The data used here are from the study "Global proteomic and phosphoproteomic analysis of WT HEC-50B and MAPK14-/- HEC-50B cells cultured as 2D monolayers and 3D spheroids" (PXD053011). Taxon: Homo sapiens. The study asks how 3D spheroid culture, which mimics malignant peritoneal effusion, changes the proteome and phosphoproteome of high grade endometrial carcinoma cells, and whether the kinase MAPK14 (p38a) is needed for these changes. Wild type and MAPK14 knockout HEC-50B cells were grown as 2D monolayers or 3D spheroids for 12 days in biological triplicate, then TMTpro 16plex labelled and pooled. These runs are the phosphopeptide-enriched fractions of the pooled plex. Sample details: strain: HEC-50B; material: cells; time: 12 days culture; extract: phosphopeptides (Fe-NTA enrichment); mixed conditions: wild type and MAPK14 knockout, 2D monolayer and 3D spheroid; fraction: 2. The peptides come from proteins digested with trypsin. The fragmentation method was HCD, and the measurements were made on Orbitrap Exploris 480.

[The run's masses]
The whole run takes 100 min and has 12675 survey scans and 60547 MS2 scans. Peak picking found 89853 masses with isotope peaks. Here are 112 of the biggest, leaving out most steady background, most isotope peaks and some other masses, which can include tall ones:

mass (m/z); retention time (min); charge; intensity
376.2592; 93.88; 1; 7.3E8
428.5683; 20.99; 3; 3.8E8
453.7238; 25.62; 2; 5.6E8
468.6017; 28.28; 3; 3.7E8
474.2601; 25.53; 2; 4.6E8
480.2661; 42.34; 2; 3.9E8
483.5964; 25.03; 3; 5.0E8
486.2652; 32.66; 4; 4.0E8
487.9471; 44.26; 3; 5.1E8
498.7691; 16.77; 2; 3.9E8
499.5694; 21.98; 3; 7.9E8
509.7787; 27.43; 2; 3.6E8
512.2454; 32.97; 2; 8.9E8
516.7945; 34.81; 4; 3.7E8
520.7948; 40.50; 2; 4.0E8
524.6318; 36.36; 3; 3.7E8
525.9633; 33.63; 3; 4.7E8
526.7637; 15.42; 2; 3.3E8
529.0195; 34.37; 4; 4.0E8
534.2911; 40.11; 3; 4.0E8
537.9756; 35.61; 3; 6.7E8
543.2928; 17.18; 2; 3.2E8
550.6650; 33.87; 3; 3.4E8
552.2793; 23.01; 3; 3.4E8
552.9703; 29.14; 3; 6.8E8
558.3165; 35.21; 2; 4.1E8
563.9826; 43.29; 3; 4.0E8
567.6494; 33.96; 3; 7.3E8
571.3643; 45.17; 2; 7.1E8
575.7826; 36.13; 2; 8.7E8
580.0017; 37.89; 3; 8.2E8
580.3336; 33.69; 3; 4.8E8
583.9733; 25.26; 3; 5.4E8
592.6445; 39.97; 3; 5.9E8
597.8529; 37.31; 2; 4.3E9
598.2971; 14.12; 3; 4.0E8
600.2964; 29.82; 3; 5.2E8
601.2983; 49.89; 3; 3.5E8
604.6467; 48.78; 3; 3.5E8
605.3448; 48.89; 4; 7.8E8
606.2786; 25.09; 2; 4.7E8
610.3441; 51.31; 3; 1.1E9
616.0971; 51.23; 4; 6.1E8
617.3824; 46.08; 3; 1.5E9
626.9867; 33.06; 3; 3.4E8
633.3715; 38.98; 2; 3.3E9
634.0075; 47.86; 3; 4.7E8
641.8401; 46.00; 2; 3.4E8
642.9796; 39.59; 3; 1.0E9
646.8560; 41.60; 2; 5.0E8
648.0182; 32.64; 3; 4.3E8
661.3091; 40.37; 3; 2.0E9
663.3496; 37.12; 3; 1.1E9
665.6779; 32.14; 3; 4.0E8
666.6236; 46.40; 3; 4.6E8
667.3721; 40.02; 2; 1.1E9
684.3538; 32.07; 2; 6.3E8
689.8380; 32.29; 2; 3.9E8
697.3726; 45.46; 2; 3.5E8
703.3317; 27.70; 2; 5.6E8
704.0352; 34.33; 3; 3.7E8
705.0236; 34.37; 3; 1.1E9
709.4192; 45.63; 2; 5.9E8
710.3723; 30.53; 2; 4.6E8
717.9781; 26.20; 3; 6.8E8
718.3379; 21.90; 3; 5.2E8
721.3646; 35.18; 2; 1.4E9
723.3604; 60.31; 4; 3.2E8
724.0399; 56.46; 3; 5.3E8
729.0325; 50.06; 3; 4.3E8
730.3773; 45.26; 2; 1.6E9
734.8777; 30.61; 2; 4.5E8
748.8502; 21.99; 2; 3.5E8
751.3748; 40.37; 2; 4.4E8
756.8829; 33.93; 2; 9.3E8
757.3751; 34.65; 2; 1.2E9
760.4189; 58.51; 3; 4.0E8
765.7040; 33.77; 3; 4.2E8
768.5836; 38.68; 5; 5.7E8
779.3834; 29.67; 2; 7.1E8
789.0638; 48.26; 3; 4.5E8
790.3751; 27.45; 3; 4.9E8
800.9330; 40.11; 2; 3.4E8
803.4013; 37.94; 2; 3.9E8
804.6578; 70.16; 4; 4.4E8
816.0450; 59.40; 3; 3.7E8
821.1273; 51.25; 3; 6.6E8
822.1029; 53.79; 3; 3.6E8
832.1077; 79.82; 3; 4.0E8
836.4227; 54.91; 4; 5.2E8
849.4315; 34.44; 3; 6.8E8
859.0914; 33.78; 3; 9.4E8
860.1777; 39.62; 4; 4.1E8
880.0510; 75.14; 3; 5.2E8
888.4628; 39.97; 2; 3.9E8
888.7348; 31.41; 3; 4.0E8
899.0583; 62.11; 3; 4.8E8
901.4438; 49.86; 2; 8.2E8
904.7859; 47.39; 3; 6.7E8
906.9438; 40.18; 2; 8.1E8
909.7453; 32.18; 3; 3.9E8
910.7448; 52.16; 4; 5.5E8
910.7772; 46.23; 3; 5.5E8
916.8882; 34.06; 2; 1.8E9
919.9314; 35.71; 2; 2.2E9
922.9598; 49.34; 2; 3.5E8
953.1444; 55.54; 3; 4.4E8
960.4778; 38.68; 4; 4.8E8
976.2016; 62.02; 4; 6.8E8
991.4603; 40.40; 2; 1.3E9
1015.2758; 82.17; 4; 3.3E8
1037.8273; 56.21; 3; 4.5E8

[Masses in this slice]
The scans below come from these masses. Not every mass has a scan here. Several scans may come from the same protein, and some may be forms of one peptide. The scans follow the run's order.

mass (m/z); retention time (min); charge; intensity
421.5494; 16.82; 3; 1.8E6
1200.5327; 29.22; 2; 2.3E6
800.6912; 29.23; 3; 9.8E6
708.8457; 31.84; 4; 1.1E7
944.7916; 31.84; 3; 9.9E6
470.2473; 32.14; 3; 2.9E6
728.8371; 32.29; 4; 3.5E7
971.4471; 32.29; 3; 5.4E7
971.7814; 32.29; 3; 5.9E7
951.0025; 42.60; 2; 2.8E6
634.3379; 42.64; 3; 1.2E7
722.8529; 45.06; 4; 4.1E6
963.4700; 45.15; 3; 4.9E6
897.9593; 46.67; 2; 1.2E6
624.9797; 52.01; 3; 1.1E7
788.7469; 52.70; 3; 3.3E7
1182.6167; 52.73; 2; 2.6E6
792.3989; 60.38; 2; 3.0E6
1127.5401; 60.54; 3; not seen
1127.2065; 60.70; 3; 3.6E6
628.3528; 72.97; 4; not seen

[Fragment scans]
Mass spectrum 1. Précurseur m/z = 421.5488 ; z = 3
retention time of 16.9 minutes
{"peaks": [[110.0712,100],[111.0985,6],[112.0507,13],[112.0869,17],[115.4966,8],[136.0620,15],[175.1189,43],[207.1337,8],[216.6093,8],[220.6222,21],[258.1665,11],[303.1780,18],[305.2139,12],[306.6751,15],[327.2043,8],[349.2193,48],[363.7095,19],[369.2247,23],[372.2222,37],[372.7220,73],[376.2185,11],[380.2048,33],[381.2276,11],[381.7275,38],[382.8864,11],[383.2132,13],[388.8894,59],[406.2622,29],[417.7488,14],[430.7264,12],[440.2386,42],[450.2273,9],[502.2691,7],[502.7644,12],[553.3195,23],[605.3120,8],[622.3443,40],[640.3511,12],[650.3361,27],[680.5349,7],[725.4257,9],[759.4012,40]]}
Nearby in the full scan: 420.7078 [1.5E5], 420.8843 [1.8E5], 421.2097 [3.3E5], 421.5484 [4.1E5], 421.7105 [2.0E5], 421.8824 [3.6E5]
Matched peaks: 175.1189 (y1), 303.1780 (y2), 440.2386 (y3), 220.6222 (y3(2+)), 553.3195 (y4), 406.2622 (b1), 622.3443 (y5-H3PO4), 759.4012 (y6-H3PO4), 380.2048 (y6-H3PO4(2+)), 306.6751 (b3-H3PO4(2+)), 725.4257 (b4-H3PO4), 388.8894 (p-H3PO4(3+)), 110.0712 (Imm-H), 112.0869 (Imm-R-NH3), 305.2139 (tag ion)
Proposed peptide: [+304.2071]-THS[+79.9663]LHQR (secure)
Protein: NHS-like protein 3 (NHSL3, Q9P206)

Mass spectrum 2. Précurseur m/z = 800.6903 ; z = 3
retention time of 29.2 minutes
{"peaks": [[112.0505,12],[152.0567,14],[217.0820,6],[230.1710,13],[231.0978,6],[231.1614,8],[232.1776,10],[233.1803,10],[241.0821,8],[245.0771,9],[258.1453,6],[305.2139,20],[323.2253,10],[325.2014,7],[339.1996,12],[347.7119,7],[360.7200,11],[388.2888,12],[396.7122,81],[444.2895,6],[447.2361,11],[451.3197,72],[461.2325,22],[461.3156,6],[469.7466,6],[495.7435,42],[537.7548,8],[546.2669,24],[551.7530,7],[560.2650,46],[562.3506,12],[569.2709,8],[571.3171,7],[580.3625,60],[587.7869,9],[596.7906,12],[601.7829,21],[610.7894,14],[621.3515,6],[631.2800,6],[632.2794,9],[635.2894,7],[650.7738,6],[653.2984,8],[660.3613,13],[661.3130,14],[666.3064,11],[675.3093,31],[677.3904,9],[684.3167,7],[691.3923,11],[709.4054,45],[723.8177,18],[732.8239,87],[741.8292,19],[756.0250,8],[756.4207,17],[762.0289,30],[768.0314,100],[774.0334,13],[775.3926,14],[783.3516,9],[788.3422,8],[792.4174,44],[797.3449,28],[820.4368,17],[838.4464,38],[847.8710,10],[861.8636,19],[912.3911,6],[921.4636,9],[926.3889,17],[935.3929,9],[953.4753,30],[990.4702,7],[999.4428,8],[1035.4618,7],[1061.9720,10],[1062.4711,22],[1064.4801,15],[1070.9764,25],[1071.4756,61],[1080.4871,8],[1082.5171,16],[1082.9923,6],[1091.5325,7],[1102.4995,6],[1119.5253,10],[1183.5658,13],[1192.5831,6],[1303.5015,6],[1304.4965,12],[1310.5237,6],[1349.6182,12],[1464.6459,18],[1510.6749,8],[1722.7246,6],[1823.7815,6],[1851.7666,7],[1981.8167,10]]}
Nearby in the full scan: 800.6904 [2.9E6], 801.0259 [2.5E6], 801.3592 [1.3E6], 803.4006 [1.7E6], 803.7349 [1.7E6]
Matched peaks: 451.3197 (y1), 580.3625 (y2), 709.4054 (y3), 838.4464 (y4), 953.4753 (y5), 1082.5171 (y6), 1183.5658 (y7), 461.3156 (b1), 231.1614 (b1(2+)), 677.3904 (b3), 339.1996 (b3(2+)), 792.4174 (b4), 396.7122 (b4(2+)), 921.4636 (b5), 461.2325 (b5(2+)), 562.3506 (y2-H2O), 691.3923 (y3-H2O), 820.4368 (y4-H2O), 1510.6749 (y10-H3PO4), 660.3613 (b3-NH3), 775.3926 (b4-NH3), 495.7435 (b6-H3PO4(2+)), 1119.5253 (b7-H3PO4), 560.2650 (b7-H3PO4(2+)), 610.7894 (b8-H3PO4(2+)), 650.7738 (b8-H2O(2+)), 1349.6182 (b9-H3PO4), 675.3093 (b9-H3PO4(2+)), 1464.6459 (b10-H3PO4), 732.8239 (b10-H3PO4(2+)), 797.3449 (b11-H3PO4(2+)), 1722.7246 (b12-H3PO4), 861.8636 (b12-H3PO4(2+)), 1851.7666 (b13-H3PO4), 926.3889 (b13-H3PO4(2+)), 768.0314 (p-H3PO4(3+)), 217.0820 (internal SE), 231.0978 (internal ET), 245.0771 (internal ED), 305.2139 (tag ion)
Proposed peptide: [+304.2071]-RSEDES[+79.9663]ETEDEEEK[+304.2071] (secure)
Protein: DNA replication licensing factor MCM3 (MCM3, P25205)

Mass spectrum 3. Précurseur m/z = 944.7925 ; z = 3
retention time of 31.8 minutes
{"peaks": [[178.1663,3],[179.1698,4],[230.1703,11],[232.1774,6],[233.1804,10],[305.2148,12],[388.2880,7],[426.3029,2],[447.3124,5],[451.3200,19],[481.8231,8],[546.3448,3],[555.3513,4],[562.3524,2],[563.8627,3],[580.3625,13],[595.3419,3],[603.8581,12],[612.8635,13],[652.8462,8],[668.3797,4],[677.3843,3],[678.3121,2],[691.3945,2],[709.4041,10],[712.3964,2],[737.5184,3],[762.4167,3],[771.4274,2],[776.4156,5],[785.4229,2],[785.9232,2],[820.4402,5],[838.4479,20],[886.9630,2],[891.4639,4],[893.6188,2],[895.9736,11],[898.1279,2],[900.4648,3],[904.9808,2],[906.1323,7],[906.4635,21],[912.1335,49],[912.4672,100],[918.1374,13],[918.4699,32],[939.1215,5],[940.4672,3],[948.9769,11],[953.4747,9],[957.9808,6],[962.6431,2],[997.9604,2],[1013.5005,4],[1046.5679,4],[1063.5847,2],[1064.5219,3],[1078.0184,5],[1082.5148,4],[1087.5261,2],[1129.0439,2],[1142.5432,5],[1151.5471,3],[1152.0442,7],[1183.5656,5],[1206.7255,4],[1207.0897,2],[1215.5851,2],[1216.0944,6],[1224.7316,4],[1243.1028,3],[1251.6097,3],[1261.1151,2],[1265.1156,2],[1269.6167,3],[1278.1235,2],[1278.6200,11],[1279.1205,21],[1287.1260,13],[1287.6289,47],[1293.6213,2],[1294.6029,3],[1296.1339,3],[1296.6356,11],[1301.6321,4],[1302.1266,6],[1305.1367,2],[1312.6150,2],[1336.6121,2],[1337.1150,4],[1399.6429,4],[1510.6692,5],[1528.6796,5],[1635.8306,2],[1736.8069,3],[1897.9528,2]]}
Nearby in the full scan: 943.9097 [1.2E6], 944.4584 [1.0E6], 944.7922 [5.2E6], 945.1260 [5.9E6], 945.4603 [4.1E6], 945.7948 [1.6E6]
Compared with scan 2, the neutral mass is about 432.31 Da heavier. Shared peaks include scan 2's y1, y2, y3, y4, y5, y6 and y7. Shifted by that mass, divided by the ion's charge: scan 2's b1 to 893.6188 (b2 here), b1(2+) to 447.3124 (b2(2+) here).
Matched peaks: 451.3200 (y1), 580.3625 (y2), 709.4041 (y3), 838.4479 (y4), 953.4747 (y5), 1082.5148 (y6), 1183.5656 (y7), 1312.6150 (y8), 1399.6429 (y9), 1528.6796 (y10), 737.5184 (b1), 893.6188 (b2), 447.3124 (b2(2+)), 652.8462 (b5(2+)), 997.9604 (b11(2+)), 562.3524 (y2-H2O), 691.3945 (y3-H2O), 820.4402 (y4-H2O), 1294.6029 (y8-H2O), 1510.6692 (y10-H2O), 962.6431 (b3-H3PO4), 481.8231 (b3-H3PO4(2+)), 546.3448 (b4-H3PO4(2+)), 603.8581 (b5-H3PO4(2+)), 668.3797 (b6-H3PO4(2+)), 776.4156 (b8-H3PO4(2+)), 891.4639 (b10-H3PO4(2+)), 948.9769 (b11-H3PO4(2+)), 1013.5005 (b12-H3PO4(2+)), 1078.0184 (b13-H3PO4(2+)), 1142.5432 (b14-H3PO4(2+)), 912.1335 (p-H3PO4(3+)), 939.1215 (p-NH3(3+)), 305.2148 (tag ion), 912.4672 (p-H3PO4(3+) M+1)
Proposed peptide: [+304.2071]-K[+304.2071]RS[+79.9663]EDESETEDEEEK[+304.2071] (secure)
Protein: DNA replication licensing factor MCM3 (MCM3, P25205)

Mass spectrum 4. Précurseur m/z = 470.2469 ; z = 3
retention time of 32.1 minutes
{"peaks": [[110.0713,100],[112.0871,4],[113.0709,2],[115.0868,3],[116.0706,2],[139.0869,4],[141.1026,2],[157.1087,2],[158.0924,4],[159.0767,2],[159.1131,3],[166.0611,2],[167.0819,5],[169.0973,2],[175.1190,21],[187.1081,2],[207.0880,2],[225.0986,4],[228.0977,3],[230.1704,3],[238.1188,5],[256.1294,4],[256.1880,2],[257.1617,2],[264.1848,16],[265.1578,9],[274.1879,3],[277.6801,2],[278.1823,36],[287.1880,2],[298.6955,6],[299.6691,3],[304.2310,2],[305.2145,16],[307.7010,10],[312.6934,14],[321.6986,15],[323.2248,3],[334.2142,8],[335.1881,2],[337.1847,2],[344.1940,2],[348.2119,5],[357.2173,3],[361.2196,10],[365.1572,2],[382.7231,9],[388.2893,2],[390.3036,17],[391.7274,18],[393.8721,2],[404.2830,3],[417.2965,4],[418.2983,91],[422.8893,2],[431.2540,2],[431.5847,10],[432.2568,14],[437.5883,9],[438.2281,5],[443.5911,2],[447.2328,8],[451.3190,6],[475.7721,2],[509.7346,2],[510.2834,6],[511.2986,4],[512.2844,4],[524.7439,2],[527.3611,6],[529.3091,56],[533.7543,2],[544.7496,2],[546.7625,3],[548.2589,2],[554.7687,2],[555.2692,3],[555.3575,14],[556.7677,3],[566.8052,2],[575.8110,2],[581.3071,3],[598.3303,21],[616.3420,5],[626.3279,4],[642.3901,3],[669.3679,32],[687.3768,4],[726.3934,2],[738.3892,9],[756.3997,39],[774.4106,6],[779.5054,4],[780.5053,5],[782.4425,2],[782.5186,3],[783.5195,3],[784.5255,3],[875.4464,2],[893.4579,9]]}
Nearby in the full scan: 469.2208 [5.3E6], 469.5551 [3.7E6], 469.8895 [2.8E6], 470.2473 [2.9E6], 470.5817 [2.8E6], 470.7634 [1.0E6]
Matched peaks: 175.1190 (y1), 274.1879 (y2), 361.2196 (y3), 432.2568 (y4), 529.3091 (y5), 265.1578 (y5(2+)), 418.2983 (b1), 555.3575 (b2), 278.1823 (b2(2+)), 642.3901 (b3), 321.6986 (b3(2+)), 357.2173 (b4(2+)), 157.1087 (y1-H2O), 158.0924 (y1-NH3), 257.1617 (y2-NH3), 344.1940 (y3-NH3), 511.2986 (y5-H2O), 512.2844 (y5-NH3), 598.3303 (y6-H3PO4), 299.6691 (y6-H3PO4(2+)), 669.3679 (y7-H3PO4), 335.1881 (y7-H3PO4(2+)), 756.3997 (y8-H3PO4), 893.4579 (y9-H3PO4), 447.2328 (y9-H3PO4(2+)), 312.6934 (b3-H2O(2+)), 348.2119 (b4-H2O(2+)), 782.4425 (b5-H3PO4), 391.7274 (b5-H3PO4(2+)), 475.7721 (b7-H3PO4(2+)), 390.3036 (a1), 527.3611 (a2), 437.5883 (p-H3PO4(3+)), 141.1026 (internal PA-CO), 159.0767 (internal SA), 159.1131 (internal SV-CO), 169.0973 (internal PA), 187.1081 (internal SV), 207.0880 (internal HS-H2O), 225.0986 (internal HS), 238.1188 (internal PAS-H2O), 256.1294 (internal PAS), 110.0713 (Imm-H), 112.0871 (Imm-R-NH3), 305.2145 (tag ion)
Proposed peptide: [+304.2071]-LHSAS[+79.9663]PASVR (secure)
Protein: NHS-like protein 3 (NHSL3, Q9P206)

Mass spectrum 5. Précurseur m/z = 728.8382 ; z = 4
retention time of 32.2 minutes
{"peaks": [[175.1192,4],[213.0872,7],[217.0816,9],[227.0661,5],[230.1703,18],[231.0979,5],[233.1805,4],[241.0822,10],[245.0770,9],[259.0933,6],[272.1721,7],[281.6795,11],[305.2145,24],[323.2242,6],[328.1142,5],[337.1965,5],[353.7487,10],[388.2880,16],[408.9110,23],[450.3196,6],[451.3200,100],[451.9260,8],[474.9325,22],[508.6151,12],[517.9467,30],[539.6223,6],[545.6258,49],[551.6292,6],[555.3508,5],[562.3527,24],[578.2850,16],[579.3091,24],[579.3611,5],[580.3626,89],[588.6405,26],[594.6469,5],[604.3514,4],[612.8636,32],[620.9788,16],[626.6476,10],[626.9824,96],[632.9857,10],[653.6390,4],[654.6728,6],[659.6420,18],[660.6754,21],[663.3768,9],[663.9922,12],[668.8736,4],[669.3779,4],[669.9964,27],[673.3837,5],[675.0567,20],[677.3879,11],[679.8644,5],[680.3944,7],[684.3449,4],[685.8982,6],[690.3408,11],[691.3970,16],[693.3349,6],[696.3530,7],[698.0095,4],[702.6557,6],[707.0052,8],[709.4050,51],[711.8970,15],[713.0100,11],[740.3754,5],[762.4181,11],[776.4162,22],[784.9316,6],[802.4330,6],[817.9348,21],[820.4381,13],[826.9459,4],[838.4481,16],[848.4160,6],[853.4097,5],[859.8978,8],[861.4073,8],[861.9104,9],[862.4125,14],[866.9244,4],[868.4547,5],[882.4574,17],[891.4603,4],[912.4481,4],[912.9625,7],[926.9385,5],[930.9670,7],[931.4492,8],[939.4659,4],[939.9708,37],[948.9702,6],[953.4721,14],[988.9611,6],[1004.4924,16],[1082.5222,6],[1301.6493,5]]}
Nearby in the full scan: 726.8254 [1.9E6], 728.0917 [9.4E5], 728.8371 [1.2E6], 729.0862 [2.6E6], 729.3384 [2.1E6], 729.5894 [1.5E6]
Against scan 3, the neutral mass is about 79.97 Da heavier. Recurring here: scan 3's y1, y2, y3, y4, y5 and y6.
Matched peaks: 451.3200 (y1), 580.3626 (y2), 709.4050 (y3), 838.4481 (y4), 953.4721 (y5), 1082.5222 (y6), 555.3508 (b4(2+)), 612.8636 (b5(2+)), 408.9110 (b5(3+)), 677.3879 (b6(2+)), 451.9260 (b6(3+)), 562.3527 (y2-H2O), 281.6795 (y2-H2O(2+)), 691.3970 (y3-H2O), 820.4381 (y4-H2O), 604.3514 (b5-NH3(2+)), 668.8736 (b6-NH3(2+)), 711.8970 (b7-H3PO4(2+)), 776.4162 (b8-H3PO4(2+)), 866.9244 (b9-H3PO4(2+)), 931.4492 (b10-H3PO4(2+)), 988.9611 (b11-H3PO4(2+)), 305.2145 (tag ion), 669.3779 (b6-NH3(2+) M+1)
Proposed peptide: [+304.2071]-K[+304.2071]RSEDES[+79.9663]ET[+79.9663]EDEEEK[+304.2071] (secure)
Protein: DNA replication licensing factor MCM3 (MCM3, P25205)

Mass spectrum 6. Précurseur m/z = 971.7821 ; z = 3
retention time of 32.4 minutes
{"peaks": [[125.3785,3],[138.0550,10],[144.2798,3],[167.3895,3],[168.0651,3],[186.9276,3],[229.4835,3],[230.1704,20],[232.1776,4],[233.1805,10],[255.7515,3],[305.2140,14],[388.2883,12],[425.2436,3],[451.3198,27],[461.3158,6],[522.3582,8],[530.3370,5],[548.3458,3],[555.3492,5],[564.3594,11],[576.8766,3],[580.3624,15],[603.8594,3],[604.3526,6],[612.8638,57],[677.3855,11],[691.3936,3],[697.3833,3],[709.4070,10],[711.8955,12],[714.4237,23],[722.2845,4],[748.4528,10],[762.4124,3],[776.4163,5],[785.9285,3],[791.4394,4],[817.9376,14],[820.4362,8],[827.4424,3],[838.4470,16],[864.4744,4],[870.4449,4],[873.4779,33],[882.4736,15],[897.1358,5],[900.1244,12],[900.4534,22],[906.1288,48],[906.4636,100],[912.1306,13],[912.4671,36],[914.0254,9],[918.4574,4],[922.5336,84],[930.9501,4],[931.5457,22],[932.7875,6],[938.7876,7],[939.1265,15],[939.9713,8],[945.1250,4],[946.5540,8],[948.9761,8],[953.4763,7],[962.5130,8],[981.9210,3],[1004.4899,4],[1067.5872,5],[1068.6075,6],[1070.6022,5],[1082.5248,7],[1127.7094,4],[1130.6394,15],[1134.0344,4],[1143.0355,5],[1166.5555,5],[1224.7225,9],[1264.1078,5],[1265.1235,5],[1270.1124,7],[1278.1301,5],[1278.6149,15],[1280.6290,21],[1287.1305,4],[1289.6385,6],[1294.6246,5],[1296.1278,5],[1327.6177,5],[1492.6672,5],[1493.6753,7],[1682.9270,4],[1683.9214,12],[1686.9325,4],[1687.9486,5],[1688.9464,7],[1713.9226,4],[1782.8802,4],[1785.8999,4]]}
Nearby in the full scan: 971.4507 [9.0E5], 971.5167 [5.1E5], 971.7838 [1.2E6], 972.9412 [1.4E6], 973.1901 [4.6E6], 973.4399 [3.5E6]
Matched peaks: 451.3198 (y1), 580.3624 (y2), 709.4070 (y3), 838.4470 (y4), 953.4763 (y5), 1082.5248 (y6), 555.3492 (b4(2+)), 1224.7225 (b5), 612.8638 (b5(2+)), 677.3855 (b6(2+)), 691.3936 (y3-H2O), 820.4362 (y4-H2O), 603.8594 (b5-H2O(2+)), 604.3526 (b5-NH3(2+)), 711.8955 (b7-H3PO4(2+)), 776.4163 (b8-H3PO4(2+)), 938.7876 (p-H3PO4(3+)), 305.2140 (tag ion), 939.1265 (p-H3PO4(3+) M+1)
Proposed peptide: [+304.2071]-K[+304.2071]RSEDES[+79.9663]ET[+79.9663]EDEEEK[+304.2071] isolated at M+1 (secure)
Protein: DNA replication licensing factor MCM3 (MCM3, P25205)

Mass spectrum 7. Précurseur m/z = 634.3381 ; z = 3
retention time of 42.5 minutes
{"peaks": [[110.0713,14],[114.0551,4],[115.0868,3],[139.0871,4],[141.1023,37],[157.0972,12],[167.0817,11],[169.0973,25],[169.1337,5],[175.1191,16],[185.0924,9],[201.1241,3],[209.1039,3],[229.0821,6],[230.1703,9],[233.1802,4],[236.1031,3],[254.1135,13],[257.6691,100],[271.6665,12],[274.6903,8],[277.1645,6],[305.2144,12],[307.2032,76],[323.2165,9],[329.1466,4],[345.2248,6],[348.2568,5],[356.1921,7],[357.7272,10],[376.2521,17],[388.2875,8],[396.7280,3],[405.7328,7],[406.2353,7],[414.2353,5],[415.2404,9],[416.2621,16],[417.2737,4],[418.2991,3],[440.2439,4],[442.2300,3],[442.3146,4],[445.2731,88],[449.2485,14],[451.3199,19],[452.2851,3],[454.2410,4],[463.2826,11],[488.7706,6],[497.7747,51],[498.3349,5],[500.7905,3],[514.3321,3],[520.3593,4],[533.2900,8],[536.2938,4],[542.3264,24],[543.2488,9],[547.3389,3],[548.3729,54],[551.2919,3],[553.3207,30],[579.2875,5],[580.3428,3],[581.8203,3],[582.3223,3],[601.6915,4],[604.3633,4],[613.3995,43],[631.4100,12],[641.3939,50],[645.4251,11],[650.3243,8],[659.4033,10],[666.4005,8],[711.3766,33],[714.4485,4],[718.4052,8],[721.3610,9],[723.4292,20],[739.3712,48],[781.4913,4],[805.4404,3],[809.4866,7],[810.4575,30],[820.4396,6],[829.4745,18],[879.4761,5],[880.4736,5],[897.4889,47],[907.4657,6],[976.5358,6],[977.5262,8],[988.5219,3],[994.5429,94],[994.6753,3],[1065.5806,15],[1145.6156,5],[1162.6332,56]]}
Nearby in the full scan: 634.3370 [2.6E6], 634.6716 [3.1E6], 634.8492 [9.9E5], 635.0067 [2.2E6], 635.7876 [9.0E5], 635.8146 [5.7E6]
Matched peaks: 175.1191 (y1), 345.2248 (y3), 416.2621 (y4), 553.3207 (y5), 277.1645 (y5(2+)), 666.4005 (y6), 723.4292 (y7), 810.4575 (y8), 405.7328 (y8(2+)), 897.4889 (y9), 449.2485 (y9(2+)), 994.5429 (y10), 497.7747 (y10(2+)), 1065.5806 (y11), 533.2900 (y11(2+)), 1162.6332 (y12), 581.8203 (y12(2+)), 376.2521 (b1), 543.2488 (b2), 739.3712 (b4), 907.4657 (b6), 536.2938 (y5-NH3), 396.7280 (y8-H2O(2+)), 879.4761 (y9-H2O), 440.2439 (y9-H2O(2+)), 976.5358 (y10-H2O), 488.7706 (y10-H2O(2+)), 1145.6156 (y12-NH3), 445.2731 (b2-H3PO4), 542.3264 (b3-H3PO4), 641.3939 (b4-H3PO4), 721.3610 (b4-H2O), 809.4866 (b6-H3PO4), 348.2568 (a1), 711.3766 (a4), 141.1023 (internal PA-CO), 157.0972 (internal PS-CO), 167.0817 (internal PS-H2O), 169.0973 (internal PA), 185.0924 (internal PS), 209.1039 (internal HA), 329.1466 (internal PSSG), 442.2300 (internal PSSGL), 579.2875 (internal PSSGLH), 110.0713 (Imm-H), 305.2144 (tag ion), 582.3223 (y12(2+) M+1), 880.4736 (y9-H2O M+1)
Proposed peptide: [+304.2071]-AS[+79.9663]PVPAPSSGLHAAVR (secure)
Protein: NHS-like protein 3 (NHSL3, Q9P206)

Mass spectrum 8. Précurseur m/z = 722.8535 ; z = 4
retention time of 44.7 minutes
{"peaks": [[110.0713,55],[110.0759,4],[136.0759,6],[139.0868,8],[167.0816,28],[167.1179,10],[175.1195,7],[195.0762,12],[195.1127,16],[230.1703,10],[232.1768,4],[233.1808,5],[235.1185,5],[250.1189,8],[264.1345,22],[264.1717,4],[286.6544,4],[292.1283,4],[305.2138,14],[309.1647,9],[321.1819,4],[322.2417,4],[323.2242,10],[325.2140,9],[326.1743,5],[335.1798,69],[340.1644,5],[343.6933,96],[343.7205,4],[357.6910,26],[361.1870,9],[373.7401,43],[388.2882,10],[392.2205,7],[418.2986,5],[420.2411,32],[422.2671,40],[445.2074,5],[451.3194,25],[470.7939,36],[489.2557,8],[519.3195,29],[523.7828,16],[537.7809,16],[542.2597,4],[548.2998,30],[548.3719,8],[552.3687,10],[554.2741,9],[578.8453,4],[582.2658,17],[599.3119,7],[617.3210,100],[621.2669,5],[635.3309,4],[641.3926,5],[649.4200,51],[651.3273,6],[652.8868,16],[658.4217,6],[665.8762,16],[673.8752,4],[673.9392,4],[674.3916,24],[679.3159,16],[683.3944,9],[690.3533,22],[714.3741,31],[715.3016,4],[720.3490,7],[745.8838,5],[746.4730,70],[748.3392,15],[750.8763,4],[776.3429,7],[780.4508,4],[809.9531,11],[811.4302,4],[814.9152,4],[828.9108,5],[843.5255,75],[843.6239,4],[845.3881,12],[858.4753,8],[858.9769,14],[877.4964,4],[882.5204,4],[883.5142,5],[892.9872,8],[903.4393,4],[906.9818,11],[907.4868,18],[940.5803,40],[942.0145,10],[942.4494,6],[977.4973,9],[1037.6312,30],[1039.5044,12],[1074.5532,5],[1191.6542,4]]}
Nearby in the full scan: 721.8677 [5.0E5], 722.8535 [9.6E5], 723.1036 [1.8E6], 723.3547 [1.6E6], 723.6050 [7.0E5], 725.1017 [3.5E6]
Matched peaks: 451.3194 (y1), 552.3687 (y2), 649.4200 (y3), 325.2140 (y3(2+)), 746.4730 (y4), 373.7401 (y4(2+)), 843.5255 (y5), 422.2671 (y5(2+)), 940.5803 (y6), 470.7939 (y6(2+)), 1037.6312 (y7), 519.3195 (y7(2+)), 809.9531 (y12(2+)), 858.4753 (y13(2+)), 420.2411 (b1), 548.2998 (b2), 715.3016 (b3), 578.8453 (y8-H2O(2+)), 892.9872 (y14-H3PO4(2+)), 617.3210 (b3-H3PO4), 714.3741 (b4-H3PO4), 811.4302 (b5-H3PO4), 167.1179 (internal PP-CO), 195.1127 (internal PP), 235.1185 (internal HP), 445.2074 (internal PPSY), 542.2597 (internal PPPSY), 582.2658 (internal PPSYH), 679.3159 (internal PPPSYH), 110.0713 (Imm-H), 136.0759 (Imm-Y), 305.2138 (tag ion), 858.9769 (y13(2+) M+1)
Proposed peptide: [+304.2071]-DQS[+79.9663]PPPS[+79.9663]PPPSYHPPPPPTK[+304.2071] (secure)
Protein: NHS-like protein 3 (NHSL3, Q9P206)

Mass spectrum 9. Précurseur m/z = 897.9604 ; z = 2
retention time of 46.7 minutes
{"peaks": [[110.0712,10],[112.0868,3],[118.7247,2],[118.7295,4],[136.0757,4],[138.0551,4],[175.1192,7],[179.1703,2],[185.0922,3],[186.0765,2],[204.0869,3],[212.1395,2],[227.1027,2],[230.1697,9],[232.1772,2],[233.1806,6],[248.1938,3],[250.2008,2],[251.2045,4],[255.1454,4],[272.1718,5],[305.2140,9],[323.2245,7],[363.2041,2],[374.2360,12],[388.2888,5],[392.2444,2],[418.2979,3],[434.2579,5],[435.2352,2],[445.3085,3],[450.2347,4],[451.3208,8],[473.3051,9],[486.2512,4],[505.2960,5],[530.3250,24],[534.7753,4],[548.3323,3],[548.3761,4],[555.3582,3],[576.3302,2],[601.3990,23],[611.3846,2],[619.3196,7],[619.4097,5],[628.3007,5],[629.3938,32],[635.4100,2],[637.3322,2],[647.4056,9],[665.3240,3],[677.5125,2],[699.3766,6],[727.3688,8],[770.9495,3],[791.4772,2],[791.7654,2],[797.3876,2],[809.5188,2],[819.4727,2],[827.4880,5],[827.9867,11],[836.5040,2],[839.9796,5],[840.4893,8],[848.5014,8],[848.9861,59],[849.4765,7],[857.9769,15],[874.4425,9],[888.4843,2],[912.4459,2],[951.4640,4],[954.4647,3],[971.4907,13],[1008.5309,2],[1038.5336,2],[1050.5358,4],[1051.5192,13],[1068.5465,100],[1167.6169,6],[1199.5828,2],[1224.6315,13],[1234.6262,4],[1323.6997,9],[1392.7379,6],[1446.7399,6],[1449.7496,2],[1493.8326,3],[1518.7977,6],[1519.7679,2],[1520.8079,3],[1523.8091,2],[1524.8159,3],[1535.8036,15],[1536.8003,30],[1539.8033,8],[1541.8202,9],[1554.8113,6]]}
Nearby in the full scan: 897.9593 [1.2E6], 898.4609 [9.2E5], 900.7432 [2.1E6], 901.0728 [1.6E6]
Matched peaks: 175.1192 (y1), 272.1718 (y2), 435.2352 (y3), 619.3196 (y5), 874.4425 (y8), 971.4907 (y9), 486.2512 (y9(2+)), 1068.5465 (y10), 534.7753 (y10(2+)), 1167.6169 (y11), 1224.6315 (y12), 1323.6997 (y13), 628.3007 (b3), 727.3688 (b4), 255.1454 (y2-NH3), 954.4647 (y9-NH3), 1050.5358 (y10-H2O), 1051.5192 (y10-NH3), 473.3051 (b2-H3PO4), 530.3250 (b3-H3PO4), 629.3938 (b4-H3PO4), 699.3766 (a4), 185.0922 (internal SP), 363.2041 (internal PPPA), 450.2347 (internal PPPAS), 112.0868 (Imm-R-NH3), 136.0757 (Imm-Y), 305.2140 (tag ion)
Proposed peptide: [+304.2071]-S[+79.9663]VGVPPPASPSYPR (secure)
Protein: NHS-like protein 3 (NHSL3, Q9P206)

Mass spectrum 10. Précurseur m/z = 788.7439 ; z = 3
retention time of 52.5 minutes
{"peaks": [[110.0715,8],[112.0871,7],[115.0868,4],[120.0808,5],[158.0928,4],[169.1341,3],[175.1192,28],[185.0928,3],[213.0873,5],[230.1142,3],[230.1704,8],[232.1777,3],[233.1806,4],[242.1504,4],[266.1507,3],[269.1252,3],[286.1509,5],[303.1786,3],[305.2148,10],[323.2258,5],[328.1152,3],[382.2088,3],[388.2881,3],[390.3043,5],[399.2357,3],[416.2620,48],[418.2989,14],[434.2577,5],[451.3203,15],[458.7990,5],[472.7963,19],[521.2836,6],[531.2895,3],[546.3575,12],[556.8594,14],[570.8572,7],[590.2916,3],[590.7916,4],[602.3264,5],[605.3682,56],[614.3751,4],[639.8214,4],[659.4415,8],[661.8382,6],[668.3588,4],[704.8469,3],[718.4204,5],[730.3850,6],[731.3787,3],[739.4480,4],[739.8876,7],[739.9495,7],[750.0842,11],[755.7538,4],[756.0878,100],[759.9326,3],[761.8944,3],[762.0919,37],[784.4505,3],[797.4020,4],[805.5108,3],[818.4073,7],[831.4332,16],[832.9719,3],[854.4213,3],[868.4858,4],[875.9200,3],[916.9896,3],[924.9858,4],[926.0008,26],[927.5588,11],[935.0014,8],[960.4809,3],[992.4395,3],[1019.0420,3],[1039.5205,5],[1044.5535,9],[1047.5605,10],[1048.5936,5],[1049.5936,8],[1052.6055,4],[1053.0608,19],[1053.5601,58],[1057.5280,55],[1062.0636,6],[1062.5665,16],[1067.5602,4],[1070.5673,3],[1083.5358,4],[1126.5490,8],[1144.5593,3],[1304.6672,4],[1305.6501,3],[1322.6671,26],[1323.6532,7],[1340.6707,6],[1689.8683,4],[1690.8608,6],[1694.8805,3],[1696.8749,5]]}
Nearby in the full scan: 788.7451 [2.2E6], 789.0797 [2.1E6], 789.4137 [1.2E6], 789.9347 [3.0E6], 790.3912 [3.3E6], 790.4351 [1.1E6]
Matched peaks: 175.1192 (y1), 303.1786 (y2), 416.2620 (y3), 531.2895 (y4), 266.1507 (y4(2+)), 602.3264 (y5), 730.3850 (y6), 831.4332 (y7), 960.4809 (y8), 1057.5280 (y9), 418.2989 (b1), 546.3575 (b2), 659.4415 (b3), 472.7963 (b5(2+)), 570.8572 (b7(2+)), 158.0928 (y1-NH3), 286.1509 (y2-NH3), 399.2357 (y3-NH3), 1039.5205 (y9-H2O), 1126.5490 (y10-H3PO4), 1322.6671 (y12-H3PO4), 661.8382 (y12-H3PO4(2+)), 739.8876 (y13-H3PO4(2+)), 924.9858 (y16-H3PO4(2+)), 927.5588 (b5-NH3), 605.3682 (b8-H3PO4(2+)), 718.4204 (b10-H3PO4(2+)), 832.9719 (b12-H3PO4(2+)), 868.4858 (b13-H3PO4(2+)), 926.0008 (b14-H3PO4(2+)), 390.3043 (a1), 756.0878 (p-H3PO4(3+)), 230.1142 (internal TQ), 242.1504 (internal QL), 112.0871 (Imm-R-NH3), 305.2148 (tag ion)
Proposed peptide: [+304.2071]-LQLERPVS[+79.9663]PETQADLQR (secure)
Protein: NHS-like protein 3 (NHSL3, Q9P206)

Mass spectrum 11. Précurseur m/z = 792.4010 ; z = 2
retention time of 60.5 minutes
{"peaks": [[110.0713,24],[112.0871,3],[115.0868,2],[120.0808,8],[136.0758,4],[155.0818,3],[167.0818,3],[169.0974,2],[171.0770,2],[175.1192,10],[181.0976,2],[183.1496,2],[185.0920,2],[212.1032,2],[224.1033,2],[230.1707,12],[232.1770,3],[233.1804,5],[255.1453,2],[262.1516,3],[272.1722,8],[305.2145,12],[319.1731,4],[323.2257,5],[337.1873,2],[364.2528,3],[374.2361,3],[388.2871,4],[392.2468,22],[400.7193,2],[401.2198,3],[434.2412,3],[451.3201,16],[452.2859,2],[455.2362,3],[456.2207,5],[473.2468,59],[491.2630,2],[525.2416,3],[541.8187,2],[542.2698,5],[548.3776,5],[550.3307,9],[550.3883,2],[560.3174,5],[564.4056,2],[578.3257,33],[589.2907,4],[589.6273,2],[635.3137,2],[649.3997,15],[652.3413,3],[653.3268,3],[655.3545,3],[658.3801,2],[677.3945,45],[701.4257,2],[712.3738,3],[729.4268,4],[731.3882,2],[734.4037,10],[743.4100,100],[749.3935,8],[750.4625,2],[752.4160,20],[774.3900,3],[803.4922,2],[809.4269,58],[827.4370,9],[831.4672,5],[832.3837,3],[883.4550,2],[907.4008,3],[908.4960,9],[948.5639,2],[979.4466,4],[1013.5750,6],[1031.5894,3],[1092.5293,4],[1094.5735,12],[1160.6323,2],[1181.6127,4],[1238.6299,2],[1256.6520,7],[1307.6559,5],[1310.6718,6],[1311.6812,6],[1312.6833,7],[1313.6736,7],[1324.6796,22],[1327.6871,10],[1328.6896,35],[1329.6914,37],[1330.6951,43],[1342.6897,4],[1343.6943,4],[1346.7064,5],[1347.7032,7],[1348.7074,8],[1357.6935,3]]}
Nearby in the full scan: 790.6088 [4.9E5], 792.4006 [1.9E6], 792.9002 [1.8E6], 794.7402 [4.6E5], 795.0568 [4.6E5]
Matched peaks: 175.1192 (y1), 262.1516 (y2), 319.1731 (y3), 473.2468 (y5), 907.4008 (y9), 392.2468 (b1), 578.3257 (b2), 677.3945 (b3), 831.4672 (b5), 455.2362 (y5-H2O), 456.2207 (y5-NH3), 542.2698 (y6-H3PO4), 655.3545 (y7-H3PO4), 712.3738 (y8-H3PO4), 809.4269 (y9-H3PO4), 908.4960 (y10-H3PO4), 1094.5735 (y11-H3PO4), 560.3174 (b2-H2O), 1013.5750 (b7-H3PO4), 364.2528 (a1), 550.3307 (a2), 649.3997 (a3), 743.4100 (p-H3PO4(2+)), 155.0818 (internal PG), 212.1032 (internal PGG), 112.0871 (Imm-R-NH3), 305.2145 (tag ion)
Proposed peptide: [+304.2071]-SWVPGLS[+79.9663]PGGSR (secure)
Protein: NHS-like protein 3 (NHSL3, Q9P206)

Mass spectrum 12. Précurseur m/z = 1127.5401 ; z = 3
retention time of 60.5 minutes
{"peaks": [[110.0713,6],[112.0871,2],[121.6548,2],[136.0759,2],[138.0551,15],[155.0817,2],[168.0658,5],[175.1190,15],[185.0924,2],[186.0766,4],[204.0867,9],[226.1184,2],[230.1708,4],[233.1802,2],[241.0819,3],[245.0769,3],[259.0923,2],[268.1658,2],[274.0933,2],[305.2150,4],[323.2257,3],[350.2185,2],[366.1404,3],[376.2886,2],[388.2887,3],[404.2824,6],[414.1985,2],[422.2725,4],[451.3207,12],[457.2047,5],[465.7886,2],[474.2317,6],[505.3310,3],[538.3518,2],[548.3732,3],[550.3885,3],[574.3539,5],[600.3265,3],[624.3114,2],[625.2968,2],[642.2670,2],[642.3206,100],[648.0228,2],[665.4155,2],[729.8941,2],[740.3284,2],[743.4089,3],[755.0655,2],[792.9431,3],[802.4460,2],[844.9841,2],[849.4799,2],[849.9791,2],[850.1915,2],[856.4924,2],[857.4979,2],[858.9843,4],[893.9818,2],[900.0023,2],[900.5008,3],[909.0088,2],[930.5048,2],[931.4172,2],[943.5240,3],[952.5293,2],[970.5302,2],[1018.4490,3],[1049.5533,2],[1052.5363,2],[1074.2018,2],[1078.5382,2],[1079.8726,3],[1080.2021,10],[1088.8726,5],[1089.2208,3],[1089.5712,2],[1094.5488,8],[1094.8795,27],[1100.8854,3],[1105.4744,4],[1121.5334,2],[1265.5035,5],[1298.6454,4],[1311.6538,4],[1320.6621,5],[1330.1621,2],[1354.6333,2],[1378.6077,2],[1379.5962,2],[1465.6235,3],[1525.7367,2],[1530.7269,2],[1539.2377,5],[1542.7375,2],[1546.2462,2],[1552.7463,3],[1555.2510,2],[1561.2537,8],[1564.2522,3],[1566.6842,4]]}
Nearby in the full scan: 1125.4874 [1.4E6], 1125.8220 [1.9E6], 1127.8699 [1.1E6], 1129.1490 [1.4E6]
Matched peaks: 175.1190 (y1), 474.2317 (y4), 642.3206 (y6), 931.4172 (y9), 1018.4490 (y10), 1105.4744 (y11), 1265.5035 (y12), 1378.6077 (y13), 1465.6235 (y14), 1566.6842 (y15), 1354.6333 (y27(2+)), 404.2824 (b1), 505.3310 (b2), 457.2047 (y4-NH3), 624.3114 (y6-H2O), 625.2968 (y6-NH3), 740.3284 (y7-NH3), 574.3539 (b3-H3PO4), 422.2725 (b5-H3PO4(2+)), 465.7886 (b6-H3PO4(2+)), 909.0088 (b16-H3PO4(2+)), 952.5293 (b17-H3PO4(2+)), 1049.5533 (b18-NH3(2+)), 1320.6621 (b24-H3PO4(2+)), 376.2886 (a1), 1094.5488 (p-H3PO4(3+)), 1121.5334 (p-NH3(3+)), 155.0817 (internal PG), 185.0924 (internal SP), 226.1184 (internal PGA), 112.0871 (Imm-R-NH3), 305.2150 (tag ion), 1094.8795 (p-H3PO4(3+) M+1)
Proposed peptide: [+304.2071]-VTS[+79.9663]LRSPGASVSSSLTSLC[+57.0215]SSSSDPAPSDR isolated at M+1 (favoured); else [+304.2071]-VTSLRS[+79.9663]PGASVSSSLTSLC[+57.0215]SSSSDPAPSDR isolated at M+1 (outside chance)
The doubt is over which residue is modified.
Protein: NHS-like protein 3 (NHSL3, Q9P206), if the peptide is right

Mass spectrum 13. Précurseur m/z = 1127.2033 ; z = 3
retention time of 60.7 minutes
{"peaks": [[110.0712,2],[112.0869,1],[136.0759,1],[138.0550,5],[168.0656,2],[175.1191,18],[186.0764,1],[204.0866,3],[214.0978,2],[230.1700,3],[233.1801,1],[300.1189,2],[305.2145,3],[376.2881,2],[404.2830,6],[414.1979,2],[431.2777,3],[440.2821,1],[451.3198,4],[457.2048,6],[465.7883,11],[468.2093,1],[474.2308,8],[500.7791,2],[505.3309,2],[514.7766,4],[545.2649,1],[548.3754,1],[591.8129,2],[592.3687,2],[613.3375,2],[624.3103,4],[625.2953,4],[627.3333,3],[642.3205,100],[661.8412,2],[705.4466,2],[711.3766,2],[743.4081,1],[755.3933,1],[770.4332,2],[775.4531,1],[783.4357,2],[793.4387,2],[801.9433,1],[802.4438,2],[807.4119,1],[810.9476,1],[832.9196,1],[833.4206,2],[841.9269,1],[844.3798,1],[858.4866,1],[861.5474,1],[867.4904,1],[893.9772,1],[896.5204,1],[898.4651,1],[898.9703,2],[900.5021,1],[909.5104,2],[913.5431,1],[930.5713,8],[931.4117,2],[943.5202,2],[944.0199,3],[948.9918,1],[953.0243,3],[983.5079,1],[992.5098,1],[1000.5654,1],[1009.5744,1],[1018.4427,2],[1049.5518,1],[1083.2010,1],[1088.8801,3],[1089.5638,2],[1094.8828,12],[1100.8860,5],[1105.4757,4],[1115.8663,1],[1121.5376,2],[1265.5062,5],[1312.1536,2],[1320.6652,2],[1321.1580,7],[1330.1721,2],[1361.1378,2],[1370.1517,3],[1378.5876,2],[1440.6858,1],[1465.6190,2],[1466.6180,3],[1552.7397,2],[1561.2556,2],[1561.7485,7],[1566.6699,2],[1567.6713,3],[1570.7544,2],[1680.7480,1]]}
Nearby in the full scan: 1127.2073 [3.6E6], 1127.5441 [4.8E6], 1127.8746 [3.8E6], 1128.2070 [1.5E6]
Matched peaks: 175.1191 (y1), 474.2308 (y4), 545.2649 (y5), 642.3205 (y6), 844.3798 (y8), 931.4117 (y9), 1018.4427 (y10), 1105.4757 (y11), 1265.5062 (y12), 1378.5876 (y13), 1465.6190 (y14), 1566.6699 (y15), 404.2830 (b1), 505.3309 (b2), 592.3687 (b3), 705.4466 (b4), 861.5474 (b5), 431.2777 (b5(2+)), 514.7766 (b6(2+)), 591.8129 (b8(2+)), 627.3333 (b9(2+)), 807.4119 (b13(2+)), 457.2048 (y4-NH3), 624.3103 (y6-H2O), 625.2953 (y6-NH3), 930.5713 (b6-H3PO4), 465.7883 (b6-H3PO4(2+)), 661.8412 (b10-H2O(2+)), 711.3766 (b11-H2O(2+)), 801.9433 (b14-H3PO4(2+)), 841.9269 (b14-H2O(2+)), 858.4866 (b15-H3PO4(2+)), 898.4651 (b15-H2O(2+)), 948.9918 (b16-H2O(2+)), 992.5098 (b17-H2O(2+)), 1320.6652 (b24-H3PO4(2+)), 1361.1378 (b24-NH3(2+)), 376.2881 (a1), 1121.5376 (p-NH3(3+)), 300.1189 (internal SDP), 468.2093 (internal PAPSD), 112.0869 (Imm-R-NH3), 305.2145 (tag ion), 802.4438 (b14-H3PO4(2+) M+1), 898.9703 (b15-H2O(2+) M+1), 1466.6180 (y14 M+1), 1567.6713 (y15 M+1)
Proposed peptide: [+304.2071]-VTSLRS[+79.9663]PGASVSSSLTSLC[+57.0215]SSSSDPAPSDR (secure)
Protein: NHS-like protein 3 (NHSL3, Q9P206)

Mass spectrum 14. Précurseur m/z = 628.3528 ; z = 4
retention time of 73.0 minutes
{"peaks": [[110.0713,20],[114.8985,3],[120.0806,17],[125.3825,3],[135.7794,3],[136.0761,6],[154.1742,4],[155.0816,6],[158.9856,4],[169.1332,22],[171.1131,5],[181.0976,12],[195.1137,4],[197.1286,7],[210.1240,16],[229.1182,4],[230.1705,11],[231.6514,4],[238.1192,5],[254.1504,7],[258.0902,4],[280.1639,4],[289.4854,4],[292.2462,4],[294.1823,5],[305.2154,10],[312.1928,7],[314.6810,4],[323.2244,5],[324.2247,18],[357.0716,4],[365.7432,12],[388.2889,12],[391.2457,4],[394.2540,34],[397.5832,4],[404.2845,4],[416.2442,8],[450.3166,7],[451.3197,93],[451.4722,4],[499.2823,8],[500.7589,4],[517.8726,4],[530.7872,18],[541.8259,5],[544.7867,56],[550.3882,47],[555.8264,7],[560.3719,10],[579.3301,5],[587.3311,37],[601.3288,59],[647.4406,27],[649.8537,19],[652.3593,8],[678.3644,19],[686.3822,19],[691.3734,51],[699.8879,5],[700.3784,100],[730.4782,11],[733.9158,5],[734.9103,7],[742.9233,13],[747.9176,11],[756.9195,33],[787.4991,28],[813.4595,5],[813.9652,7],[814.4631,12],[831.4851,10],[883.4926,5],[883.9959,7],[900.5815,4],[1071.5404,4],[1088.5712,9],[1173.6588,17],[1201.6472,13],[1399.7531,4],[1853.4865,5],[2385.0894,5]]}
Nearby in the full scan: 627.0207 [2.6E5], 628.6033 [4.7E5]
Matched peaks: 451.3197 (y1), 550.3882 (y2), 647.4406 (y3), 324.2247 (y3(2+)), 831.4851 (b4), 416.2442 (b4(2+)), 1088.5712 (b6), 544.7867 (b6(2+)), 1201.6472 (b7), 601.3288 (b7(2+)), 649.8537 (b8(2+)), 1399.7531 (b9), 700.3784 (b9(2+)), 756.9195 (b10(2+)), 813.4595 (b11(2+)), 730.4782 (y4-H3PO4), 365.7432 (y4-H3PO4(2+)), 787.4991 (y5-H3PO4), 394.2540 (y5-H3PO4(2+)), 900.5815 (y6-H3PO4), 814.4631 (b4-NH3), 1071.5404 (b6-NH3), 691.3734 (b9-H2O(2+)), 747.9176 (b10-H2O(2+)), 883.4926 (b13-H3PO4(2+)), 1173.6588 (a7), 169.1332 (internal PV-CO), 171.1131 (internal IG), 197.1286 (internal PV), 258.0902 (internal C[+57.0215]P), 294.1823 (internal IPT-H2O), 312.1928 (internal IPT), 678.3644 (internal PLPC[+57.0215]IP), 305.2154 (tag ion), 813.9652 (b11(2+) M+1), 883.9959 (b13-H3PO4(2+) M+1)
Proposed peptide: [+304.2071]-RC[+57.0215]PLPC[+57.0215]IPTLIGT[+79.9663]PVK[+304.2071] (secure)
Protein: Rac GTPase-activating protein 1 (RACGAP1, Q9H0H5)

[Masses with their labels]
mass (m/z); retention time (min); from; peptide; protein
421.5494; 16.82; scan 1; [+304.2071]-THS[+79.9663]LHQR; NHSL3
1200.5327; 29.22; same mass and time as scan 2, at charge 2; [+304.2071]-RSEDES[+79.9663]ETEDEEEK[+304.2071]; MCM3
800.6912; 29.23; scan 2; [+304.2071]-RSEDES[+79.9663]ETEDEEEK[+304.2071]; MCM3
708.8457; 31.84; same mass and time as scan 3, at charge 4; [+304.2071]-K[+304.2071]RS[+79.9663]EDESETEDEEEK[+304.2071]; MCM3
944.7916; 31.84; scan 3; [+304.2071]-K[+304.2071]RS[+79.9663]EDESETEDEEEK[+304.2071]; MCM3
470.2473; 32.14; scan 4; [+304.2071]-LHSAS[+79.9663]PASVR; NHSL3
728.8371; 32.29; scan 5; [+304.2071]-K[+304.2071]RSEDES[+79.9663]ET[+79.9663]EDEEEK[+304.2071]; MCM3
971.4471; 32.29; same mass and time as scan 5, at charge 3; [+304.2071]-K[+304.2071]RSEDES[+79.9663]ET[+79.9663]EDEEEK[+304.2071]; MCM3
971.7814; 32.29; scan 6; [+304.2071]-K[+304.2071]RSEDES[+79.9663]ET[+79.9663]EDEEEK[+304.2071] isolated at M+1; MCM3
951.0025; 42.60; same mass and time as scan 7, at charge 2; [+304.2071]-AS[+79.9663]PVPAPSSGLHAAVR; NHSL3
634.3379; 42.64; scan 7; [+304.2071]-AS[+79.9663]PVPAPSSGLHAAVR; NHSL3
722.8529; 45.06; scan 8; [+304.2071]-DQS[+79.9663]PPPS[+79.9663]PPPSYHPPPPPTK[+304.2071]; NHSL3
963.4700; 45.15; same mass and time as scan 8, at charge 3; [+304.2071]-DQS[+79.9663]PPPS[+79.9663]PPPSYHPPPPPTK[+304.2071]; NHSL3
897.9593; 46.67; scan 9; [+304.2071]-S[+79.9663]VGVPPPASPSYPR; NHSL3
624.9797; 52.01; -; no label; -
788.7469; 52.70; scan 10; [+304.2071]-LQLERPVS[+79.9663]PETQADLQR; NHSL3
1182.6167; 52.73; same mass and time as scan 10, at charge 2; [+304.2071]-LQLERPVS[+79.9663]PETQADLQR; NHSL3
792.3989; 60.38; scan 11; [+304.2071]-SWVPGLS[+79.9663]PGGSR; NHSL3
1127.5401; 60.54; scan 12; [+304.2071]-VTS[+79.9663]LRSPGASVSSSLTSLC[+57.0215]SSSSDPAPSDR isolated at M+1 (uncertain); NHSL3, if the peptide is right
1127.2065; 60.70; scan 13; [+304.2071]-VTSLRS[+79.9663]PGASVSSSLTSLC[+57.0215]SSSSDPAPSDR; NHSL3
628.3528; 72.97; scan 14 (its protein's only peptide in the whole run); [+304.2071]-RC[+57.0215]PLPC[+57.0215]IPTLIGT[+79.9663]PVK[+304.2071]; RACGAP1 (rests on one peptide)

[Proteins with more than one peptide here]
- Scans 1, 4, 7, 8, 9, 10, 11 and 13: 8 peptides of NHS-like protein 3 (NHSL3, Q9P206). These scans cover residues 323-332, 445-451, 498-509, 557-586, 667-686, 861-876, 922-938 and 971-984 of its 1035 residues. Scan 12 may belong here too.
- Scans 2, 3, 5 and 6: 2 peptides of DNA replication licensing factor MCM3 (MCM3, P25205). These scans cover residues 666-680 of its 808 residues.